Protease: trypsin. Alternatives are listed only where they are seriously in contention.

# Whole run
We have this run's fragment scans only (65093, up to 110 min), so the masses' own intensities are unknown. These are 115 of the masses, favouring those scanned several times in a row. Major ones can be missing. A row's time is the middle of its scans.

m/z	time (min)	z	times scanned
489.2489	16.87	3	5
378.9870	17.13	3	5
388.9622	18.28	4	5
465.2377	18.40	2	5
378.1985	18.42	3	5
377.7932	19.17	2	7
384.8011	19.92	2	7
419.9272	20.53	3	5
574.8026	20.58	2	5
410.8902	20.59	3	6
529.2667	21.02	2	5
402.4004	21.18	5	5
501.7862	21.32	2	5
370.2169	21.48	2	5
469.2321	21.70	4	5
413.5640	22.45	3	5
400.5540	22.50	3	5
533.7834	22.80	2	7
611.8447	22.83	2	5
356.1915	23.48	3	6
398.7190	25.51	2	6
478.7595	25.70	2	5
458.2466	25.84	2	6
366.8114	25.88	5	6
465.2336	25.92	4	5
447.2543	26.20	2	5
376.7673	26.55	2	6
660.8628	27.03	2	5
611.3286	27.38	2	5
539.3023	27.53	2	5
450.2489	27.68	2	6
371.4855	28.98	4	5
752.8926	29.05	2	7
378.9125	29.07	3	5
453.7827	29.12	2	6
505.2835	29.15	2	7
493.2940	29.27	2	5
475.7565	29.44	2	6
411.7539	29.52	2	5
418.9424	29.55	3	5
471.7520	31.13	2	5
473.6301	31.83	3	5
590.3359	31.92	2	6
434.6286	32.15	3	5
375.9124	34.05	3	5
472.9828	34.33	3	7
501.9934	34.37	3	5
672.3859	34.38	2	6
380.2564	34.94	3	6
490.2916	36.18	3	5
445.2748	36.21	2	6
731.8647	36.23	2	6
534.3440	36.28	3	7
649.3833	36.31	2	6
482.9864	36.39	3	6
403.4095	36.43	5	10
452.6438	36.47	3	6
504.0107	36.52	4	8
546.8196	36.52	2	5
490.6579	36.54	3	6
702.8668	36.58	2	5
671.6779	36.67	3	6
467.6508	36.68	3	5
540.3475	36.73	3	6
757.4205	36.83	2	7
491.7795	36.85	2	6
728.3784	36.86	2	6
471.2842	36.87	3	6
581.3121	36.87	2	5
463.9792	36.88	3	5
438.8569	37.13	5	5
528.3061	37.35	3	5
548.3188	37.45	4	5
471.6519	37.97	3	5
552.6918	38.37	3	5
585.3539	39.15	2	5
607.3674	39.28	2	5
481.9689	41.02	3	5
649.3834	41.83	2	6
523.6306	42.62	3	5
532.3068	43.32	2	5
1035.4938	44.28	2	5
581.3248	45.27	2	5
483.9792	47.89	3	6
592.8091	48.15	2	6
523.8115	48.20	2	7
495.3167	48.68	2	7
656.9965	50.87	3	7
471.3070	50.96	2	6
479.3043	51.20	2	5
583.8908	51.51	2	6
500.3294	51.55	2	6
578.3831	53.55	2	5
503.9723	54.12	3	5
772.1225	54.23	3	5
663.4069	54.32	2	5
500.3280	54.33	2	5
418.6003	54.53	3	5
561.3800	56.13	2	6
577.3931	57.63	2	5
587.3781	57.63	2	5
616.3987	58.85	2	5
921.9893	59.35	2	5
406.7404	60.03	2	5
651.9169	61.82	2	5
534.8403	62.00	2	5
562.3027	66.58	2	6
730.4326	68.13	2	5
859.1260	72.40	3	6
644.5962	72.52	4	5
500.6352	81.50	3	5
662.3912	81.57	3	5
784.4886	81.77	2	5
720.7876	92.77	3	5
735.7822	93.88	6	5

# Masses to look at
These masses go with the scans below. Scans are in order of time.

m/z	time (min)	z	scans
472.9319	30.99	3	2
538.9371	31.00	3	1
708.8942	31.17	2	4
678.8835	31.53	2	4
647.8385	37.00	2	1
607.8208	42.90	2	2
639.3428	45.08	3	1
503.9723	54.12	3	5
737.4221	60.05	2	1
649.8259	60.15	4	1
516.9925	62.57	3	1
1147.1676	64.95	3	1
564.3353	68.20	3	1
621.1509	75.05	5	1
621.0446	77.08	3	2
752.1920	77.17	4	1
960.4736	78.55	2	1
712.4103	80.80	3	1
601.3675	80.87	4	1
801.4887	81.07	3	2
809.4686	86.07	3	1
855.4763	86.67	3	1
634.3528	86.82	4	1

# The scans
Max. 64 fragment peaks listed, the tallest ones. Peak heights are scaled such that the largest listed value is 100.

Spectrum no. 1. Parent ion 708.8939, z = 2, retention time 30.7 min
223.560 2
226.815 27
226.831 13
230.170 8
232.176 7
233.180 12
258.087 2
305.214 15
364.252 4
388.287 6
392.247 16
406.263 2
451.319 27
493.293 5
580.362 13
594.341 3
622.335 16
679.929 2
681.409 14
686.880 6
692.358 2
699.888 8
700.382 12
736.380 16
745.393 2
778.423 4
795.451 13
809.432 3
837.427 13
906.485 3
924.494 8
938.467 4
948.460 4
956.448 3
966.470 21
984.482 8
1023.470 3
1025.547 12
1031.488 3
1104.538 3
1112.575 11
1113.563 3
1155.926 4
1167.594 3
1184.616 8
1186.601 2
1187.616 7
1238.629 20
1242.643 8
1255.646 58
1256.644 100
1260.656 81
Putative peptide: [+304.2071]-STENTEK[+304.2071]
Confidence: 99%
Not ruled out: none
Ions assigned: {"y1": 451.32, "b6": 966.47, "b1": 392.25, "b4": 736.38, "b3": 622.34, "tag ion": 305.21, "y3": 681.41, "b5": 837.43, "y2": 580.36, "y4": 795.45, "prec-NH3++": 700.38, "y6": 1025.55, "y5": 924.49, "prec-H2O++": 699.89, "b2": 493.29, "b6-H2O": 948.46, "y4-NH3": 778.42, "a1": 364.25, "a5": 809.43, "a3": 594.34, "y5-H2O": 906.49}

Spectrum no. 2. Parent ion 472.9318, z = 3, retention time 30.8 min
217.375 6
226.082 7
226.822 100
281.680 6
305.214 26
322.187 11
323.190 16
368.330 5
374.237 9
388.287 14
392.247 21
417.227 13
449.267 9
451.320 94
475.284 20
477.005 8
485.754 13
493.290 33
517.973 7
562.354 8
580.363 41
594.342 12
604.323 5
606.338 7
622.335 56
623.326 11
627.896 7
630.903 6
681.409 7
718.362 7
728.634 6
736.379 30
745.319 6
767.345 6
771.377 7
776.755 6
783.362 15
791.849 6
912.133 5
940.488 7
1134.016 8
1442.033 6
Same neutral mass as scan 1, at another charge and at about the same time. The peaks in common include that scan's b1, b2, b3, b4, y1, y2 and y3.
Putative peptide: [+304.2071]-STENTEK[+304.2071]
Confidence: 99%
Not ruled out: none
Ions assigned: {"y1": 451.32, "b3": 622.34, "y2": 580.36, "b2": 493.29, "b4": 736.38, "tag ion": 305.21, "b1": 392.25, "b2-H2O": 475.28, "a3": 594.34, "y2-H2O": 562.35, "b4-H2O": 718.36, "y3": 681.41, "y2-H2O++": 281.68, "b3-H2O": 604.32}

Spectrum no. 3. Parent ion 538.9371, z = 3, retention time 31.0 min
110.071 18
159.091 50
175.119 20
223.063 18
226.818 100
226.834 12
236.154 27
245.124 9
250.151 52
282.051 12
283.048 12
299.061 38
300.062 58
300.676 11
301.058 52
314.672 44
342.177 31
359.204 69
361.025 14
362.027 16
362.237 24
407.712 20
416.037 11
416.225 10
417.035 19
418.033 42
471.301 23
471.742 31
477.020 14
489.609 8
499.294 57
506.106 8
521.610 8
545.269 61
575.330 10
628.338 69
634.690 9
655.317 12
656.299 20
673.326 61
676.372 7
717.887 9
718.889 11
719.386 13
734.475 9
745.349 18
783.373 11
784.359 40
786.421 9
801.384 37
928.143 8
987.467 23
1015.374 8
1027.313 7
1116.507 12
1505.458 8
Putative peptide: [+304.2071]-GHEWQQGEPSR
Confidence: 99%
Not ruled out: none
Ions assigned: {"y3": 359.20, "b3": 628.34, "y5": 545.27, "y6": 673.33, "b2": 499.29, "b2++": 250.15, "W immonium": 159.09, "b3++": 314.67, "y7-NH3": 784.36, "y7": 801.38, "y3-NH3": 342.18, "b5++": 471.74, "b1": 362.24, "y8": 987.47, "a2": 471.30, "y1": 175.12, "b4++": 407.71, "y6-NH3": 656.30, "H immonium": 110.07, "y9": 1116.51, "y6-H2O": 655.32, "y7-H2O": 783.37, "y2-NH3": 245.12}

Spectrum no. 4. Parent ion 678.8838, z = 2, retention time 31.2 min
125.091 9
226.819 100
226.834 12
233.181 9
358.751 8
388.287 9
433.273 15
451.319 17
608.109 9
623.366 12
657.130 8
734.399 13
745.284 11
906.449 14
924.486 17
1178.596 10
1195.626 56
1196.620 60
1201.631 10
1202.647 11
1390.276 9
Putative peptide: [+304.2071]-QTAEGDK[+304.2071]
Confidence: 75%
Not ruled out: none
Ions assigned: {"y6": 924.49, "y1": 451.32, "b1": 433.27, "b6": 906.45, "b4": 734.40, "y3": 623.37}

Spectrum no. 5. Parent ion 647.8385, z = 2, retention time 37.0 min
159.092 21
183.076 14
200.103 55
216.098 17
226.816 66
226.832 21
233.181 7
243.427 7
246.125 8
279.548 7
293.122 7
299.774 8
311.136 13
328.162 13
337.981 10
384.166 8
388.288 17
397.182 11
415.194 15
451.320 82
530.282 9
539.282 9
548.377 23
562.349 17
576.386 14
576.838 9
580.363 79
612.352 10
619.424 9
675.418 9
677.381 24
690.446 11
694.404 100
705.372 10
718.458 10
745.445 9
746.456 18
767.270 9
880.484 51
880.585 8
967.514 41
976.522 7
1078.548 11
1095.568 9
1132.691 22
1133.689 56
Putative peptide: AQQSWNEK[+304.2071]
Confidence: 99%
Not ruled out: none
Ions assigned: {"y3": 694.40, "y1": 451.32, "y2": 580.36, "b2": 200.10, "y4": 880.48, "y5": 967.51, "y3-NH3": 677.38, "W immonium": 159.09, "y2-H2O": 562.35, "int QS": 216.10, "b4": 415.19, "b2-NH3": 183.08, "b3": 328.16, "b3-NH3": 311.14, "y6-NH3": 1078.55, "b4-H2O": 397.18, "y6": 1095.57, "y6-H2O++": 539.28}

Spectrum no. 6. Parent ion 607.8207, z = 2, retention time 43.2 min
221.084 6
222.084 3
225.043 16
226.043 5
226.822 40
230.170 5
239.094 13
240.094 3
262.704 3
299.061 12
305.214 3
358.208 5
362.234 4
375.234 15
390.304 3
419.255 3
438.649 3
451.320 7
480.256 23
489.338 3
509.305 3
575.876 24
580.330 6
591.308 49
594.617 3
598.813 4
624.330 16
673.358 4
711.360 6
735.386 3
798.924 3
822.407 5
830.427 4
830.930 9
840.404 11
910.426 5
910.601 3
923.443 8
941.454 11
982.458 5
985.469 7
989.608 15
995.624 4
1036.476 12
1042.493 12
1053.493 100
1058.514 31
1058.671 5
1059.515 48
Putative peptide: [+304.2071]-GFDSETVR
Confidence: 99%
Not ruled out: none
Ions assigned: {"y5": 591.31, "b3": 624.33, "y3": 375.23, "b5": 840.40, "b6": 941.45, "b6-H2O": 923.44, "b4": 711.36, "y3-NH3": 358.21, "prec-H2O++": 598.81, "b1": 362.23, "tag ion": 305.21, "b2": 509.31}

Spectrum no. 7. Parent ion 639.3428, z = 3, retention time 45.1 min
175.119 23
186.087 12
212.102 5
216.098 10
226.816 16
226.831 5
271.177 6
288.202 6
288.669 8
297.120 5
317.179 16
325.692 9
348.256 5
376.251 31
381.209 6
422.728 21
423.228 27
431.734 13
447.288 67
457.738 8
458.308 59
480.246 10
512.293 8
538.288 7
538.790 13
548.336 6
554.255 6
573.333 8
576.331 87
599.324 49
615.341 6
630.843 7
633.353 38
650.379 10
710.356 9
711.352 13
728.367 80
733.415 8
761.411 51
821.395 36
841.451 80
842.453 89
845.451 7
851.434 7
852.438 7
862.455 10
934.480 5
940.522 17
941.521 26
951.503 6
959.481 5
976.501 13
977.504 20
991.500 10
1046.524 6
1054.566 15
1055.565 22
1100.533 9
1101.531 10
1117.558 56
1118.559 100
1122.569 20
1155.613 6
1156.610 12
Putative peptide: [+304.2071]-AAEGQTNVIESSHLR
Confidence: 99%
Not ruled out: none
Ions assigned: {"b3": 576.33, "y6": 728.37, "y7": 841.45, "b2": 447.29, "b5": 761.41, "y5": 599.32, "b4": 633.35, "b1": 376.25, "y1": 175.12, "y8": 940.52, "y9": 1054.57, "b7": 976.50, "int GQ": 186.09, "b6": 862.46, "int TN": 216.10, "y6-H2O": 710.36, "y4": 512.29, "a5": 733.42, "b4-H2O": 615.34, "y2": 288.20, "a3": 548.34, "y2-NH3": 271.18, "y10": 1155.61, "a1": 348.26, "b7-NH3": 959.48}

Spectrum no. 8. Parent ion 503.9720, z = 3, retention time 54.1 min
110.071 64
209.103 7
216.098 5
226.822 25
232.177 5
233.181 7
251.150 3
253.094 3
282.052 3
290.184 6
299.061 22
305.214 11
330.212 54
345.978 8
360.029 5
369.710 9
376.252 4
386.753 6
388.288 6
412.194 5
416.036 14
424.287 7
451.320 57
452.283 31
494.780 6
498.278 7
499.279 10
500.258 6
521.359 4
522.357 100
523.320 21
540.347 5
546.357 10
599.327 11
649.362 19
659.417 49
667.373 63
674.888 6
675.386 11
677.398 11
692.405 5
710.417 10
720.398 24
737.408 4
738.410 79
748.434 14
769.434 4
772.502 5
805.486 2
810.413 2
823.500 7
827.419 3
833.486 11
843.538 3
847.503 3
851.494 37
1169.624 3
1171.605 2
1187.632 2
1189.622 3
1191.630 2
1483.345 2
Putative peptide: unassigned

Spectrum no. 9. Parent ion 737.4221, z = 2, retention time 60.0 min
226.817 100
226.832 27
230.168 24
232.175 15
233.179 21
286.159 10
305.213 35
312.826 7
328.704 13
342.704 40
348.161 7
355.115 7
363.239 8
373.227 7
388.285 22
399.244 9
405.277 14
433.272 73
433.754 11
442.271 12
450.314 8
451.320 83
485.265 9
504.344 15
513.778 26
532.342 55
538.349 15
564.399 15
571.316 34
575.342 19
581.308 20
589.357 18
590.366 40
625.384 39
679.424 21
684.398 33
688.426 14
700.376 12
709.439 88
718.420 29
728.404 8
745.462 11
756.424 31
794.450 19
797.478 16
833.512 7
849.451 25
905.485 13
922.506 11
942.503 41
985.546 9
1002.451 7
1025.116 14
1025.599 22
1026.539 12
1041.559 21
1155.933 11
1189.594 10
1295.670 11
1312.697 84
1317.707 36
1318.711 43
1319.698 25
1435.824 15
Putative peptide: [+304.2071]-QVWMSSK[+304.2071]
Confidence: 99%
Not ruled out: none
Ions assigned: {"y1": 451.32, "b1": 433.27, "b2": 532.34, "y5": 942.50, "y3": 625.38, "tag ion": 305.21, "y4": 756.42, "b3": 718.42, "a2": 504.34, "y2": 538.35, "a1": 405.28}

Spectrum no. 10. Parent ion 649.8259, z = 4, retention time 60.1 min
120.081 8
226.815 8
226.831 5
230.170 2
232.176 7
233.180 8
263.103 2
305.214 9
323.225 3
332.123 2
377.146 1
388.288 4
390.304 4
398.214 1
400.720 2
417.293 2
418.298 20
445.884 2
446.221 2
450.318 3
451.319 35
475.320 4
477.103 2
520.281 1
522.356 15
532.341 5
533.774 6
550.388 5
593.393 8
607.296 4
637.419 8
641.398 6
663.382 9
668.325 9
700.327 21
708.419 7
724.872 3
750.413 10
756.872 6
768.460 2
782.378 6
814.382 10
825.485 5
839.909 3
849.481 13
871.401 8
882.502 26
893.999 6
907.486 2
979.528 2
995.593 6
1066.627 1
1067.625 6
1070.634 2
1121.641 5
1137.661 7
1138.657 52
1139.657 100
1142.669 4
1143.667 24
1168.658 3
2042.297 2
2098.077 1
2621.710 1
Putative peptide: [+304.2071]-YRPETDM[+15.9949]ADLDNFDAAK[+304.2071]
Confidence: 99%
Not ruled out: none
Ions assigned: {"y1": 451.32, "b9++": 700.33, "y2": 522.36, "b11++": 814.38, "tag ion": 305.21, "y3": 593.39, "F immonium": 120.08, "b12++": 871.40, "y4": 708.42, "b6++": 533.77, "b10++": 756.87, "b7++": 607.30, "int DNF": 377.15}
Probably mixed in: [+304.2071]-LGGMSVK[+304.2071] [z=2] - b2 475.32, b3 532.34, y2 550.39, y3 637.42, b4 663.38, b5 750.41, y4 768.46, y5 825.49, b6 849.48, y6 882.50

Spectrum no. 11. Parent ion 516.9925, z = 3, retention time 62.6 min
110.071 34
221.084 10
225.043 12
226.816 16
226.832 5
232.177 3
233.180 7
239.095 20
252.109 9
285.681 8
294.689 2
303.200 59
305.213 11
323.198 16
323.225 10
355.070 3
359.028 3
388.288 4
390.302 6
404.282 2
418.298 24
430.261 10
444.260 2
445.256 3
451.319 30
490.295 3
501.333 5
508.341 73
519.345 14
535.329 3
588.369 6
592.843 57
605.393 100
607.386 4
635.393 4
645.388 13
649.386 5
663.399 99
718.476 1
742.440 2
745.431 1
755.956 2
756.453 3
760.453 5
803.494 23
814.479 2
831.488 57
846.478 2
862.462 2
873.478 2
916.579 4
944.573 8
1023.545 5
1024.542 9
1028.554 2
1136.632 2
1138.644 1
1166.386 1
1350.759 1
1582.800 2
Putative peptide: [+304.2071]-LTSGPALPGK[+304.2071]
Confidence: 99%
Not ruled out: none
Ions assigned: {"y3": 605.39, "b4": 663.40, "y2": 508.34, "y3++": 303.20, "b6": 831.49, "y1": 451.32, "b1": 418.30, "a6": 803.49, "b2": 519.35, "b4-H2O": 645.39, "tag ion": 305.21, "b7": 944.57, "a1": 390.30, "b3-H2O": 588.37, "b2-H2O": 501.33, "b5": 760.45, "a7": 916.58, "y3-NH3++": 294.69, "b5-H2O": 742.44, "y4": 718.48}

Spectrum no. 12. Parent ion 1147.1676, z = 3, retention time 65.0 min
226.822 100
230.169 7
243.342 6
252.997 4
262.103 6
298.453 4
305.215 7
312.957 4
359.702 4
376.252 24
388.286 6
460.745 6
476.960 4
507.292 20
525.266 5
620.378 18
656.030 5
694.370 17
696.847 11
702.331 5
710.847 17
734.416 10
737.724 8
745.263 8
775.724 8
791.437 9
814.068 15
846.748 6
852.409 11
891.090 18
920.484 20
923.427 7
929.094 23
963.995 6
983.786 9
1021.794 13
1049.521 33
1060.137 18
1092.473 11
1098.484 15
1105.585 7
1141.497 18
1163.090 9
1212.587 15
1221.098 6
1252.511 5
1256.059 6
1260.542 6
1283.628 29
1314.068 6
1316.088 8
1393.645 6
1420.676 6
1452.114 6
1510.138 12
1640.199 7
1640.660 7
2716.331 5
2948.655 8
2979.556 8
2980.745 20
Putative peptide: [+304.2071]-AMLNGEEYAHLK[+304.2071]DEDDDDDYDDNE
Confidence: 99%
Not ruled out: none
Ions assigned: {"b7": 1049.52, "b9": 1283.63, "b1": 376.25, "b6": 920.48, "b2": 507.29, "b3": 620.38, "prec-NH3+++": 1141.50, "b10++": 710.85, "b8": 1212.59, "b4": 734.42, "b15++": 1163.09, "b5": 791.44, "b14++": 1105.59, "tag ion": 305.22, "b10": 1420.68, "y2": 262.10, "b10-NH3++": 702.33}

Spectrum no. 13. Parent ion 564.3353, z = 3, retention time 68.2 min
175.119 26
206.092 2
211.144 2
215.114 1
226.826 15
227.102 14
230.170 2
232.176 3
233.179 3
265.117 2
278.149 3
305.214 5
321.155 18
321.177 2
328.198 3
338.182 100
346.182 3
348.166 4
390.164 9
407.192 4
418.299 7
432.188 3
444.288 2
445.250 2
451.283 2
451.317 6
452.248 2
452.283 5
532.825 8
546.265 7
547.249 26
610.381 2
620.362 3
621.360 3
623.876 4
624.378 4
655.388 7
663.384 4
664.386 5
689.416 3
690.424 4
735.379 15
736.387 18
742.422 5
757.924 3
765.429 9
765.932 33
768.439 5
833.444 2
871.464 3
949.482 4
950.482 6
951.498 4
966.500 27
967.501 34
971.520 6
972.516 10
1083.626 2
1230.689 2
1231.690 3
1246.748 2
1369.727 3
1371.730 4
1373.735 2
Putative peptide: [+304.2071]-RFVLESPLVNGR
Confidence: 90%
Not ruled out: none
Ions assigned: {"y1": 175.12, "y6": 655.39, "y7": 742.42, "tag ion": 305.21, "b8++ isotope": 624.38, "b3-NH3": 690.42, "b8++": 623.88, "y8": 871.46, "y3": 346.18, "y11 isotope": 1231.69, "y6++": 328.20, "y11": 1230.69, "y4": 445.25, "b8": 1246.75, "y10": 1083.63, "y2-NH3": 215.11}

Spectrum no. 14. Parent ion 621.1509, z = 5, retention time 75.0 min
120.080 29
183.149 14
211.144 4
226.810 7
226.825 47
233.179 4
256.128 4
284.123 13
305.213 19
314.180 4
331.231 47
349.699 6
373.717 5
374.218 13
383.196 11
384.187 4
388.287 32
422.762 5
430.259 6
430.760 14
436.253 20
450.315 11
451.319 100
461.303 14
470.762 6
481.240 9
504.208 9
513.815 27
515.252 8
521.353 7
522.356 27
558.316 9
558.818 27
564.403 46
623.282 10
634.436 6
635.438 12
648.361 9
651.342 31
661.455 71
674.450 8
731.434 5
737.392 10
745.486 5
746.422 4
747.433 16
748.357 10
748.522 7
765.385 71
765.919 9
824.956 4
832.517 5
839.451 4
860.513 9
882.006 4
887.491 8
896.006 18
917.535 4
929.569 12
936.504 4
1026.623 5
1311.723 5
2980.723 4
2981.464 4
Putative peptide: [+304.2071]-MTNNPPSAQIK[+304.2071]PGEYGFPLK[+304.2071]
Confidence: 90%
Not ruled out: none
Ions assigned: {"y1": 451.32, "y3": 661.46, "b4": 765.39, "y3++": 331.23, "y2": 564.40, "b3": 651.34, "F immonium": 120.08, "b1": 436.25, "tag ion": 305.21, "b11++": 896.01, "y15+++": 747.43, "int PL-CO": 183.15, "int PGE": 284.12, "int PSAQIK[+304.2071]": 929.57, "a4": 737.39, "b4-NH3": 748.36, "int PGEYG": 504.21, "int PPSAQ": 481.24, "int QIK[+304.2071]": 674.45, "b11-NH3++": 887.49, "int AQIK[+304.2071]": 745.49, "y9": 1311.72, "int PSA": 256.13, "int PSAQ": 384.19, "int PL": 211.14}

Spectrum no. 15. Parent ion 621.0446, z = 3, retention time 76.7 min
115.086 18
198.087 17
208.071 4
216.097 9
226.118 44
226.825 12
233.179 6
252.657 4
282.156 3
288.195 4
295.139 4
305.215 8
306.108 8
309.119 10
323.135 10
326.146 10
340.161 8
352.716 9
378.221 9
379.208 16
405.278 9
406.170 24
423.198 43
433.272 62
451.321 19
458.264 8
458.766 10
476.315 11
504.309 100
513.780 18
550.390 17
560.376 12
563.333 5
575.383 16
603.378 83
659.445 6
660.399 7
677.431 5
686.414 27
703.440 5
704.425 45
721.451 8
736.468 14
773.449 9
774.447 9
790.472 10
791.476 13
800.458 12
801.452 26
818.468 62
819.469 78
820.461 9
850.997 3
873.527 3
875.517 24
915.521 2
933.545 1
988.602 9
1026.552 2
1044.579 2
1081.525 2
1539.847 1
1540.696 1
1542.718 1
Putative peptide: [+304.2071]-AAIVTDIHWVK[+304.2071]
Confidence: 90%
Not ruled out: none
Ions assigned: {"b6": 875.52, "y1": 451.32, "y2": 550.39, "y3": 736.47, "b3": 560.38, "b7": 988.60, "tag ion": 305.22, "b4": 659.45, "b8++": 563.33, "y4": 873.53}

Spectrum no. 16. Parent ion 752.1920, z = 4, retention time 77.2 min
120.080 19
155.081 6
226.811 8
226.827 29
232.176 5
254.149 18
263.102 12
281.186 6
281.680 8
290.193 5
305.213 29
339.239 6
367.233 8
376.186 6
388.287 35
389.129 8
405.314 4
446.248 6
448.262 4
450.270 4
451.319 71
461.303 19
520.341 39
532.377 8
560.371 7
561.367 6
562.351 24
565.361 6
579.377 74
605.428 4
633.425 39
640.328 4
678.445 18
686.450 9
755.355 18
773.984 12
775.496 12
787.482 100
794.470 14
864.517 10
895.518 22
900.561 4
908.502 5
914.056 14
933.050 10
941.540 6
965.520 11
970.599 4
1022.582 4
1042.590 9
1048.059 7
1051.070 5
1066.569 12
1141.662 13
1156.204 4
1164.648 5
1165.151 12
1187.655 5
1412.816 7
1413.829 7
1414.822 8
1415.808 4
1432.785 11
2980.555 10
Putative peptide: SK[+304.2071]IFDFVK[+304.2071]PGVITGDDVQK[+304.2071]
Confidence: 99%
Not ruled out: none
Ions assigned: {"b8++": 787.48, "y2": 579.38, "y1": 451.32, "b2": 520.34, "b3": 633.43, "tag ion": 305.21, "y2-NH3": 562.35, "b5": 895.52, "F immonium": 120.08, "int PGV": 254.15, "y3": 678.45, "int DFVK[+304.2071]": 794.47, "b11++": 914.06, "b7": 1141.66, "b16++ isotope": 1165.15, "y7": 1066.57, "int FD": 263.10, "y6": 965.52, "y11": 1432.79, "b10++": 864.52, "y12++": 933.05, "int VK[+304.2071]PG": 686.45, "b6": 1042.59, "y2-NH3++": 281.68, "int TGDD": 389.13, "int VK[+304.2071]": 532.38, "int PGVI": 367.23, "y2-H2O": 561.37, "int PG": 155.08, "int IFD": 376.19, "y2++": 290.19, "y5": 908.50, "b16++": 1164.65, "b5++": 448.26, "a3": 605.43, "b12++": 970.60}

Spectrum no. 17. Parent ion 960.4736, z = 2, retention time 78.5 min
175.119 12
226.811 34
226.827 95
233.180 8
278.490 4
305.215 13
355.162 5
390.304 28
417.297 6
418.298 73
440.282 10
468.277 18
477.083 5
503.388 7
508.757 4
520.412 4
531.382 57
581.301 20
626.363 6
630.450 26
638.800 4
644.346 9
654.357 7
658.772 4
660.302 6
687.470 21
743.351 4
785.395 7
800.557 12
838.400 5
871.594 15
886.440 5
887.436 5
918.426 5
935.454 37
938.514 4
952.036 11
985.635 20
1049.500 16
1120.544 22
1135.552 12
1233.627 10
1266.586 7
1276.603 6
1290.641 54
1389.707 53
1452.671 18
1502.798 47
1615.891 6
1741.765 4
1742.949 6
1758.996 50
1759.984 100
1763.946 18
Putative peptide: [+304.2071]-YWMTFNEINNQR
Confidence: 99%
Not ruled out: none
Ions assigned: {"b1": 468.28, "y11": 1452.67, "tag ion": 305.22, "y9": 1135.55, "y1": 175.12, "a1": 440.28, "y5": 644.35, "b2": 654.36, "y10": 1266.59, "b3": 785.40, "a2": 626.36, "b7": 1276.60, "y7": 887.44, "b4": 886.44, "y8-H2O++": 508.76}
Probably mixed in: [+304.2071]-LIVGLANPGAEYAATR [z=2] - b2 531.38, y5 581.30, b3 630.45, b4 687.47, b5 800.56, y8 838.40, b6 871.59, y9 935.45, b7 985.64, y10 1049.50, y11 1120.54, y12 1233.63, y13 1290.64, y14 1389.71, y15 1502.80

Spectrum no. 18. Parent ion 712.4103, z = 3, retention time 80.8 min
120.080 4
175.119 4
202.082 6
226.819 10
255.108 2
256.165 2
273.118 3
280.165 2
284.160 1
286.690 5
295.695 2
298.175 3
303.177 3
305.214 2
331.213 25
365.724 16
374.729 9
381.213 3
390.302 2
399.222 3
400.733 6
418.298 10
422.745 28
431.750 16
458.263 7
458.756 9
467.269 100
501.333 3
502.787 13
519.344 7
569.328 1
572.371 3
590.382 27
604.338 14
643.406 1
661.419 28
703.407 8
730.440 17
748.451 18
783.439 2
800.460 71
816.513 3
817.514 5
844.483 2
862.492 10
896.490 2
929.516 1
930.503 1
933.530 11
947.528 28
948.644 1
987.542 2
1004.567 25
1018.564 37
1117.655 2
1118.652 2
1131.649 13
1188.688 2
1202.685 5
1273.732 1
Putative peptide: [+304.2071]-LTAASNAAIAFPVTTVAGR
Confidence: 99%
Not ruled out: none
Ions assigned: {"y8": 800.46, "y10": 1018.56, "b4": 661.42, "y9": 947.53, "b3": 590.38, "b8": 1004.57, "b5": 748.45, "b5-H2O": 730.44, "y6": 604.34, "y11": 1131.65, "b7": 933.53, "b6": 862.49, "b1": 418.30, "y7": 703.41, "b2": 519.34, "int SN": 202.08, "y8++": 400.73, "y12": 1202.69, "y1": 175.12, "F immonium": 120.08, "int ASN": 273.12, "int PVTT": 399.22, "y3": 303.18, "b2-H2O": 501.33, "int PVT": 298.18, "b3-H2O": 572.37, "b10": 1188.69, "y8-NH3": 783.44, "b8-NH3": 987.54, "b6-H2O": 844.48, "a1": 390.30, "b9 isotope": 1118.65, "tag ion": 305.21, "int PVT-H2O": 280.17, "int ASN-H2O": 255.11, "b9": 1117.66, "int AAI": 256.17, "int PVTTVA": 569.33, "y13": 1273.73, "y9-NH3": 930.50, "y9-H2O": 929.52, "b4-H2O": 643.41}

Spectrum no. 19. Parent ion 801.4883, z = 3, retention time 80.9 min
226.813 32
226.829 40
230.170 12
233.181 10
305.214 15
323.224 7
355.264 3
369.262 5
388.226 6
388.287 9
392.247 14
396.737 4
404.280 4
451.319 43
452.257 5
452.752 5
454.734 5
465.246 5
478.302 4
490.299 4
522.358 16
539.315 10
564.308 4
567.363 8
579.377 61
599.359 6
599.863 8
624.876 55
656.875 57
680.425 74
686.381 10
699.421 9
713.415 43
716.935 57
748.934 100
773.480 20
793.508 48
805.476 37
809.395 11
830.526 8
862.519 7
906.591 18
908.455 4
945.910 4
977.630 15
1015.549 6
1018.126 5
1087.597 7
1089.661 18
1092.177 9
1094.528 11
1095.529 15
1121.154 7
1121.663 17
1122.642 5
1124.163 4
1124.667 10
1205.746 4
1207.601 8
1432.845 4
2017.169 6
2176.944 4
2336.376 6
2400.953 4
Putative peptide: [+304.2071]-K[+304.2071]AM[+15.9949]LEDIAILTGAK[+304.2071]
Confidence: 99%
Not ruled out: none
Ions assigned: {"b8++": 748.93, "y4": 680.43, "y3": 579.38, "b6++": 656.88, "y5": 793.51, "y1": 451.32, "b7++": 713.42, "b9++": 805.48, "y6": 906.59, "y2": 522.36, "y7": 977.63, "tag ion": 305.21, "b5++ isotope": 599.86, "b5++": 599.36, "b1++": 369.26, "b3++": 478.30, "y9": 1205.75}

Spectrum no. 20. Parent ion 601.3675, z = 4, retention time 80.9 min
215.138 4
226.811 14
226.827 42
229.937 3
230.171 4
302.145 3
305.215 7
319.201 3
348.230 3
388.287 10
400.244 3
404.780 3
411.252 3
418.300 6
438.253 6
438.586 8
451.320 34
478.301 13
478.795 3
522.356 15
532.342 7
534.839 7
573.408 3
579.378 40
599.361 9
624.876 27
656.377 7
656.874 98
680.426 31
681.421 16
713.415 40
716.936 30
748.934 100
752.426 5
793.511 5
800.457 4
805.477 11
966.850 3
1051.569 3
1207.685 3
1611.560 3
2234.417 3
The same neutral mass as scan 19, at another charge and at about the same time. Shared peaks include scan 19's b7++, b8++, b9++, y1, y2, y3, y4 and y5.
Putative peptide: [+304.2071]-K[+304.2071]AM[+15.9949]LEDIAILTGAK[+304.2071]
Confidence: 99%
Not ruled out: none
Ions assigned: {"b8++": 748.93, "b6++": 656.87, "y3": 579.38, "b7++": 713.42, "y1": 451.32, "y4": 680.43, "y2": 522.36, "b3++": 478.30, "b9++": 805.48, "b5++": 599.36, "b4++": 534.84, "tag ion": 305.22, "y5": 793.51, "int LT": 215.14, "b2++": 404.78}

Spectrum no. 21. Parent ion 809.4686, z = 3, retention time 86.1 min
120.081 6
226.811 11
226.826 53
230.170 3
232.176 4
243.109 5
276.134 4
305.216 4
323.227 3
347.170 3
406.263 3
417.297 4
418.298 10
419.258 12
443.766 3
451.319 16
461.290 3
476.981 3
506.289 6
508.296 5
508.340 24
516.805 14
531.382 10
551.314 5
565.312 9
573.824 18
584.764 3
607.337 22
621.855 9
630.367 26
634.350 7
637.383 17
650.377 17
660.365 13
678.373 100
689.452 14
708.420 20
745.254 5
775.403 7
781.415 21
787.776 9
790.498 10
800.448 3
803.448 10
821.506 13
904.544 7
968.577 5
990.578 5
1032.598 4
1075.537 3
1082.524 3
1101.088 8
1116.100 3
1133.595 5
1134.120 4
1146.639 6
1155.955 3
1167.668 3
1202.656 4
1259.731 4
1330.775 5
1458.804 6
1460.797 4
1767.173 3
Putative peptide: [+304.2071]-IISATNQNLAQFIAEGK[+304.2071]
Confidence: 99%
Not ruled out: none
Ions assigned: {"y2": 508.34, "y4": 708.42, "y3": 637.38, "y1": 451.32, "b4": 689.45, "y5": 821.51, "b2": 531.38, "b1": 418.30, "b5": 790.50, "b6": 904.54, "F immonium": 120.08, "b8": 1146.64, "y6": 968.58, "b7": 1032.60, "b9": 1259.73, "tag ion": 305.22, "y8": 1167.67, "int AQF": 347.17}

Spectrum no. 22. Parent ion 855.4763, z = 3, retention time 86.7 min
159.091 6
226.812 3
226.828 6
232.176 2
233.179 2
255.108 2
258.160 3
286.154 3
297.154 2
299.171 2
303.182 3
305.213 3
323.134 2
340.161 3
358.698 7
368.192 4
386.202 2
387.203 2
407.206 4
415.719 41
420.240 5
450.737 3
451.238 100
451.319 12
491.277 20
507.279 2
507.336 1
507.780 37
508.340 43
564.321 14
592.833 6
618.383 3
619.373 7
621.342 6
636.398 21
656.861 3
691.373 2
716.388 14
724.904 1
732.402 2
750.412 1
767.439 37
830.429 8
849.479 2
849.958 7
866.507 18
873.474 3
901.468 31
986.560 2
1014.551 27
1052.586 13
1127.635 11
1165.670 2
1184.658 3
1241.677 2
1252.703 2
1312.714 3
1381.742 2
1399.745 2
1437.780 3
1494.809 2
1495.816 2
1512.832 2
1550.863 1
Putative peptide: [+304.2071]-DAPQNAIIGGASLWVMQGK[+304.2071]
Confidence: 99%
Not ruled out: none
Ions assigned: {"y2": 508.34, "y4": 767.44, "b6": 901.47, "b7": 1014.55, "y3": 636.40, "b2": 491.28, "y5": 866.51, "b4": 716.39, "y6": 1052.59, "y1": 451.32, "b8": 1127.64, "b5": 830.43, "y3-NH3": 619.37, "W immonium": 159.09, "b1": 420.24, "int WV": 286.15, "int WV-CO": 258.16, "int PQN": 340.16, "b9": 1184.66, "y11": 1437.78, "b11": 1312.71, "tag ion": 305.21, "a6": 873.47, "y3-H2O": 618.38, "y7": 1165.67, "y8": 1252.70, "int SLW": 387.20, "int NAI": 299.17, "b12-H2O": 1381.74, "int APQ": 297.15, "b12": 1399.75, "a7": 986.56, "b10": 1241.68, "b13-NH3": 1495.82, "b13-H2O": 1494.81, "b13": 1512.83, "y12": 1550.86, "y4-NH3": 750.41}

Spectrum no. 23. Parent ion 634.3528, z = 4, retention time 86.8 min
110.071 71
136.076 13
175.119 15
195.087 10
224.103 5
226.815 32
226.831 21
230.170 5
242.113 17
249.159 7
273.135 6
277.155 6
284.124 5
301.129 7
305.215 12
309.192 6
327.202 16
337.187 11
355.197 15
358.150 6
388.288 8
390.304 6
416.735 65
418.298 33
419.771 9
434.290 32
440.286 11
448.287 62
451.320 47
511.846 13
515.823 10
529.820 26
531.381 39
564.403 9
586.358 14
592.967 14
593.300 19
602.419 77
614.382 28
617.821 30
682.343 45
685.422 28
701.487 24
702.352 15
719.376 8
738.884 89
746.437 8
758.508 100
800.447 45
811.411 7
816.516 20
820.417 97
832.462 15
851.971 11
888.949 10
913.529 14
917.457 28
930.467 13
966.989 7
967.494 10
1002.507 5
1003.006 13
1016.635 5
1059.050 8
Putative peptide: [+304.2071]-LLAVGHYLESTVDIAESTRR
Confidence: 99%
Not ruled out: none
Ions assigned: {"b5": 758.51, "y14++": 820.42, "y13++": 738.88, "b3": 602.42, "H immonium": 110.07, "y7++": 416.74, "b6++": 448.29, "y12++": 682.34, "b2": 531.38, "b1": 418.30, "y11++": 617.82, "y16++": 917.46, "b7++": 529.82, "b4": 701.49, "y15+++ isotope": 593.30, "y6-NH3": 702.35, "y1": 175.12, "y7": 832.46, "b8++": 586.36, "y15+++": 592.97, "Y immonium": 136.08, "y8-NH3": 930.47, "tag ion": 305.22, "b13++": 851.97, "y15++": 888.95, "y17++ isotope": 967.49, "int GH": 195.09, "y6": 719.38, "y19++": 1059.05, "y14-H2O++": 811.41, "int HY": 301.13, "int YL-CO": 249.16, "y17++": 966.99, "int GHY": 358.15, "a1": 390.30, "int HY-CO": 273.14, "int YL": 277.16, "y18++": 1002.51}

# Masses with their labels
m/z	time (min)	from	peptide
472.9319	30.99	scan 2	[+304.2071]-STENTEK[+304.2071]
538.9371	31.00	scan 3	[+304.2071]-GHEWQQGEPSR
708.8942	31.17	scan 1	[+304.2071]-STENTEK[+304.2071]
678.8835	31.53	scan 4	[+304.2071]-QTAEGDK[+304.2071] (uncertain)
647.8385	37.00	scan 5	AQQSWNEK[+304.2071]
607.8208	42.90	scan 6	[+304.2071]-GFDSETVR
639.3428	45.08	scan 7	[+304.2071]-AAEGQTNVIESSHLR
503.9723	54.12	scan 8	not assigned
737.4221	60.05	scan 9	[+304.2071]-QVWMSSK[+304.2071]
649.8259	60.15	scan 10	[+304.2071]-YRPETDM[+15.9949]ADLDNFDAAK[+304.2071]
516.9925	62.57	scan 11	[+304.2071]-LTSGPALPGK[+304.2071]
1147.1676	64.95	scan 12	[+304.2071]-AMLNGEEYAHLK[+304.2071]DEDDDDDYDDNE
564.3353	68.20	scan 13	[+304.2071]-RFVLESPLVNGR
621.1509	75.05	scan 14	[+304.2071]-MTNNPPSAQIK[+304.2071]PGEYGFPLK[+304.2071]
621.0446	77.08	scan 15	[+304.2071]-AAIVTDIHWVK[+304.2071]
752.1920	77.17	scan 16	SK[+304.2071]IFDFVK[+304.2071]PGVITGDDVQK[+304.2071]
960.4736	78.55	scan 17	[+304.2071]-YWMTFNEINNQR
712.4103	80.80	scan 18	[+304.2071]-LTAASNAAIAFPVTTVAGR
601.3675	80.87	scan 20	[+304.2071]-K[+304.2071]AM[+15.9949]LEDIAILTGAK[+304.2071]
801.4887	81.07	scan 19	[+304.2071]-K[+304.2071]AM[+15.9949]LEDIAILTGAK[+304.2071]
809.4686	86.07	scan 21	[+304.2071]-IISATNQNLAQFIAEGK[+304.2071]
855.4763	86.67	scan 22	[+304.2071]-DAPQNAIIGGASLWVMQGK[+304.2071]
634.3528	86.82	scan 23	[+304.2071]-LLAVGHYLESTVDIAESTRR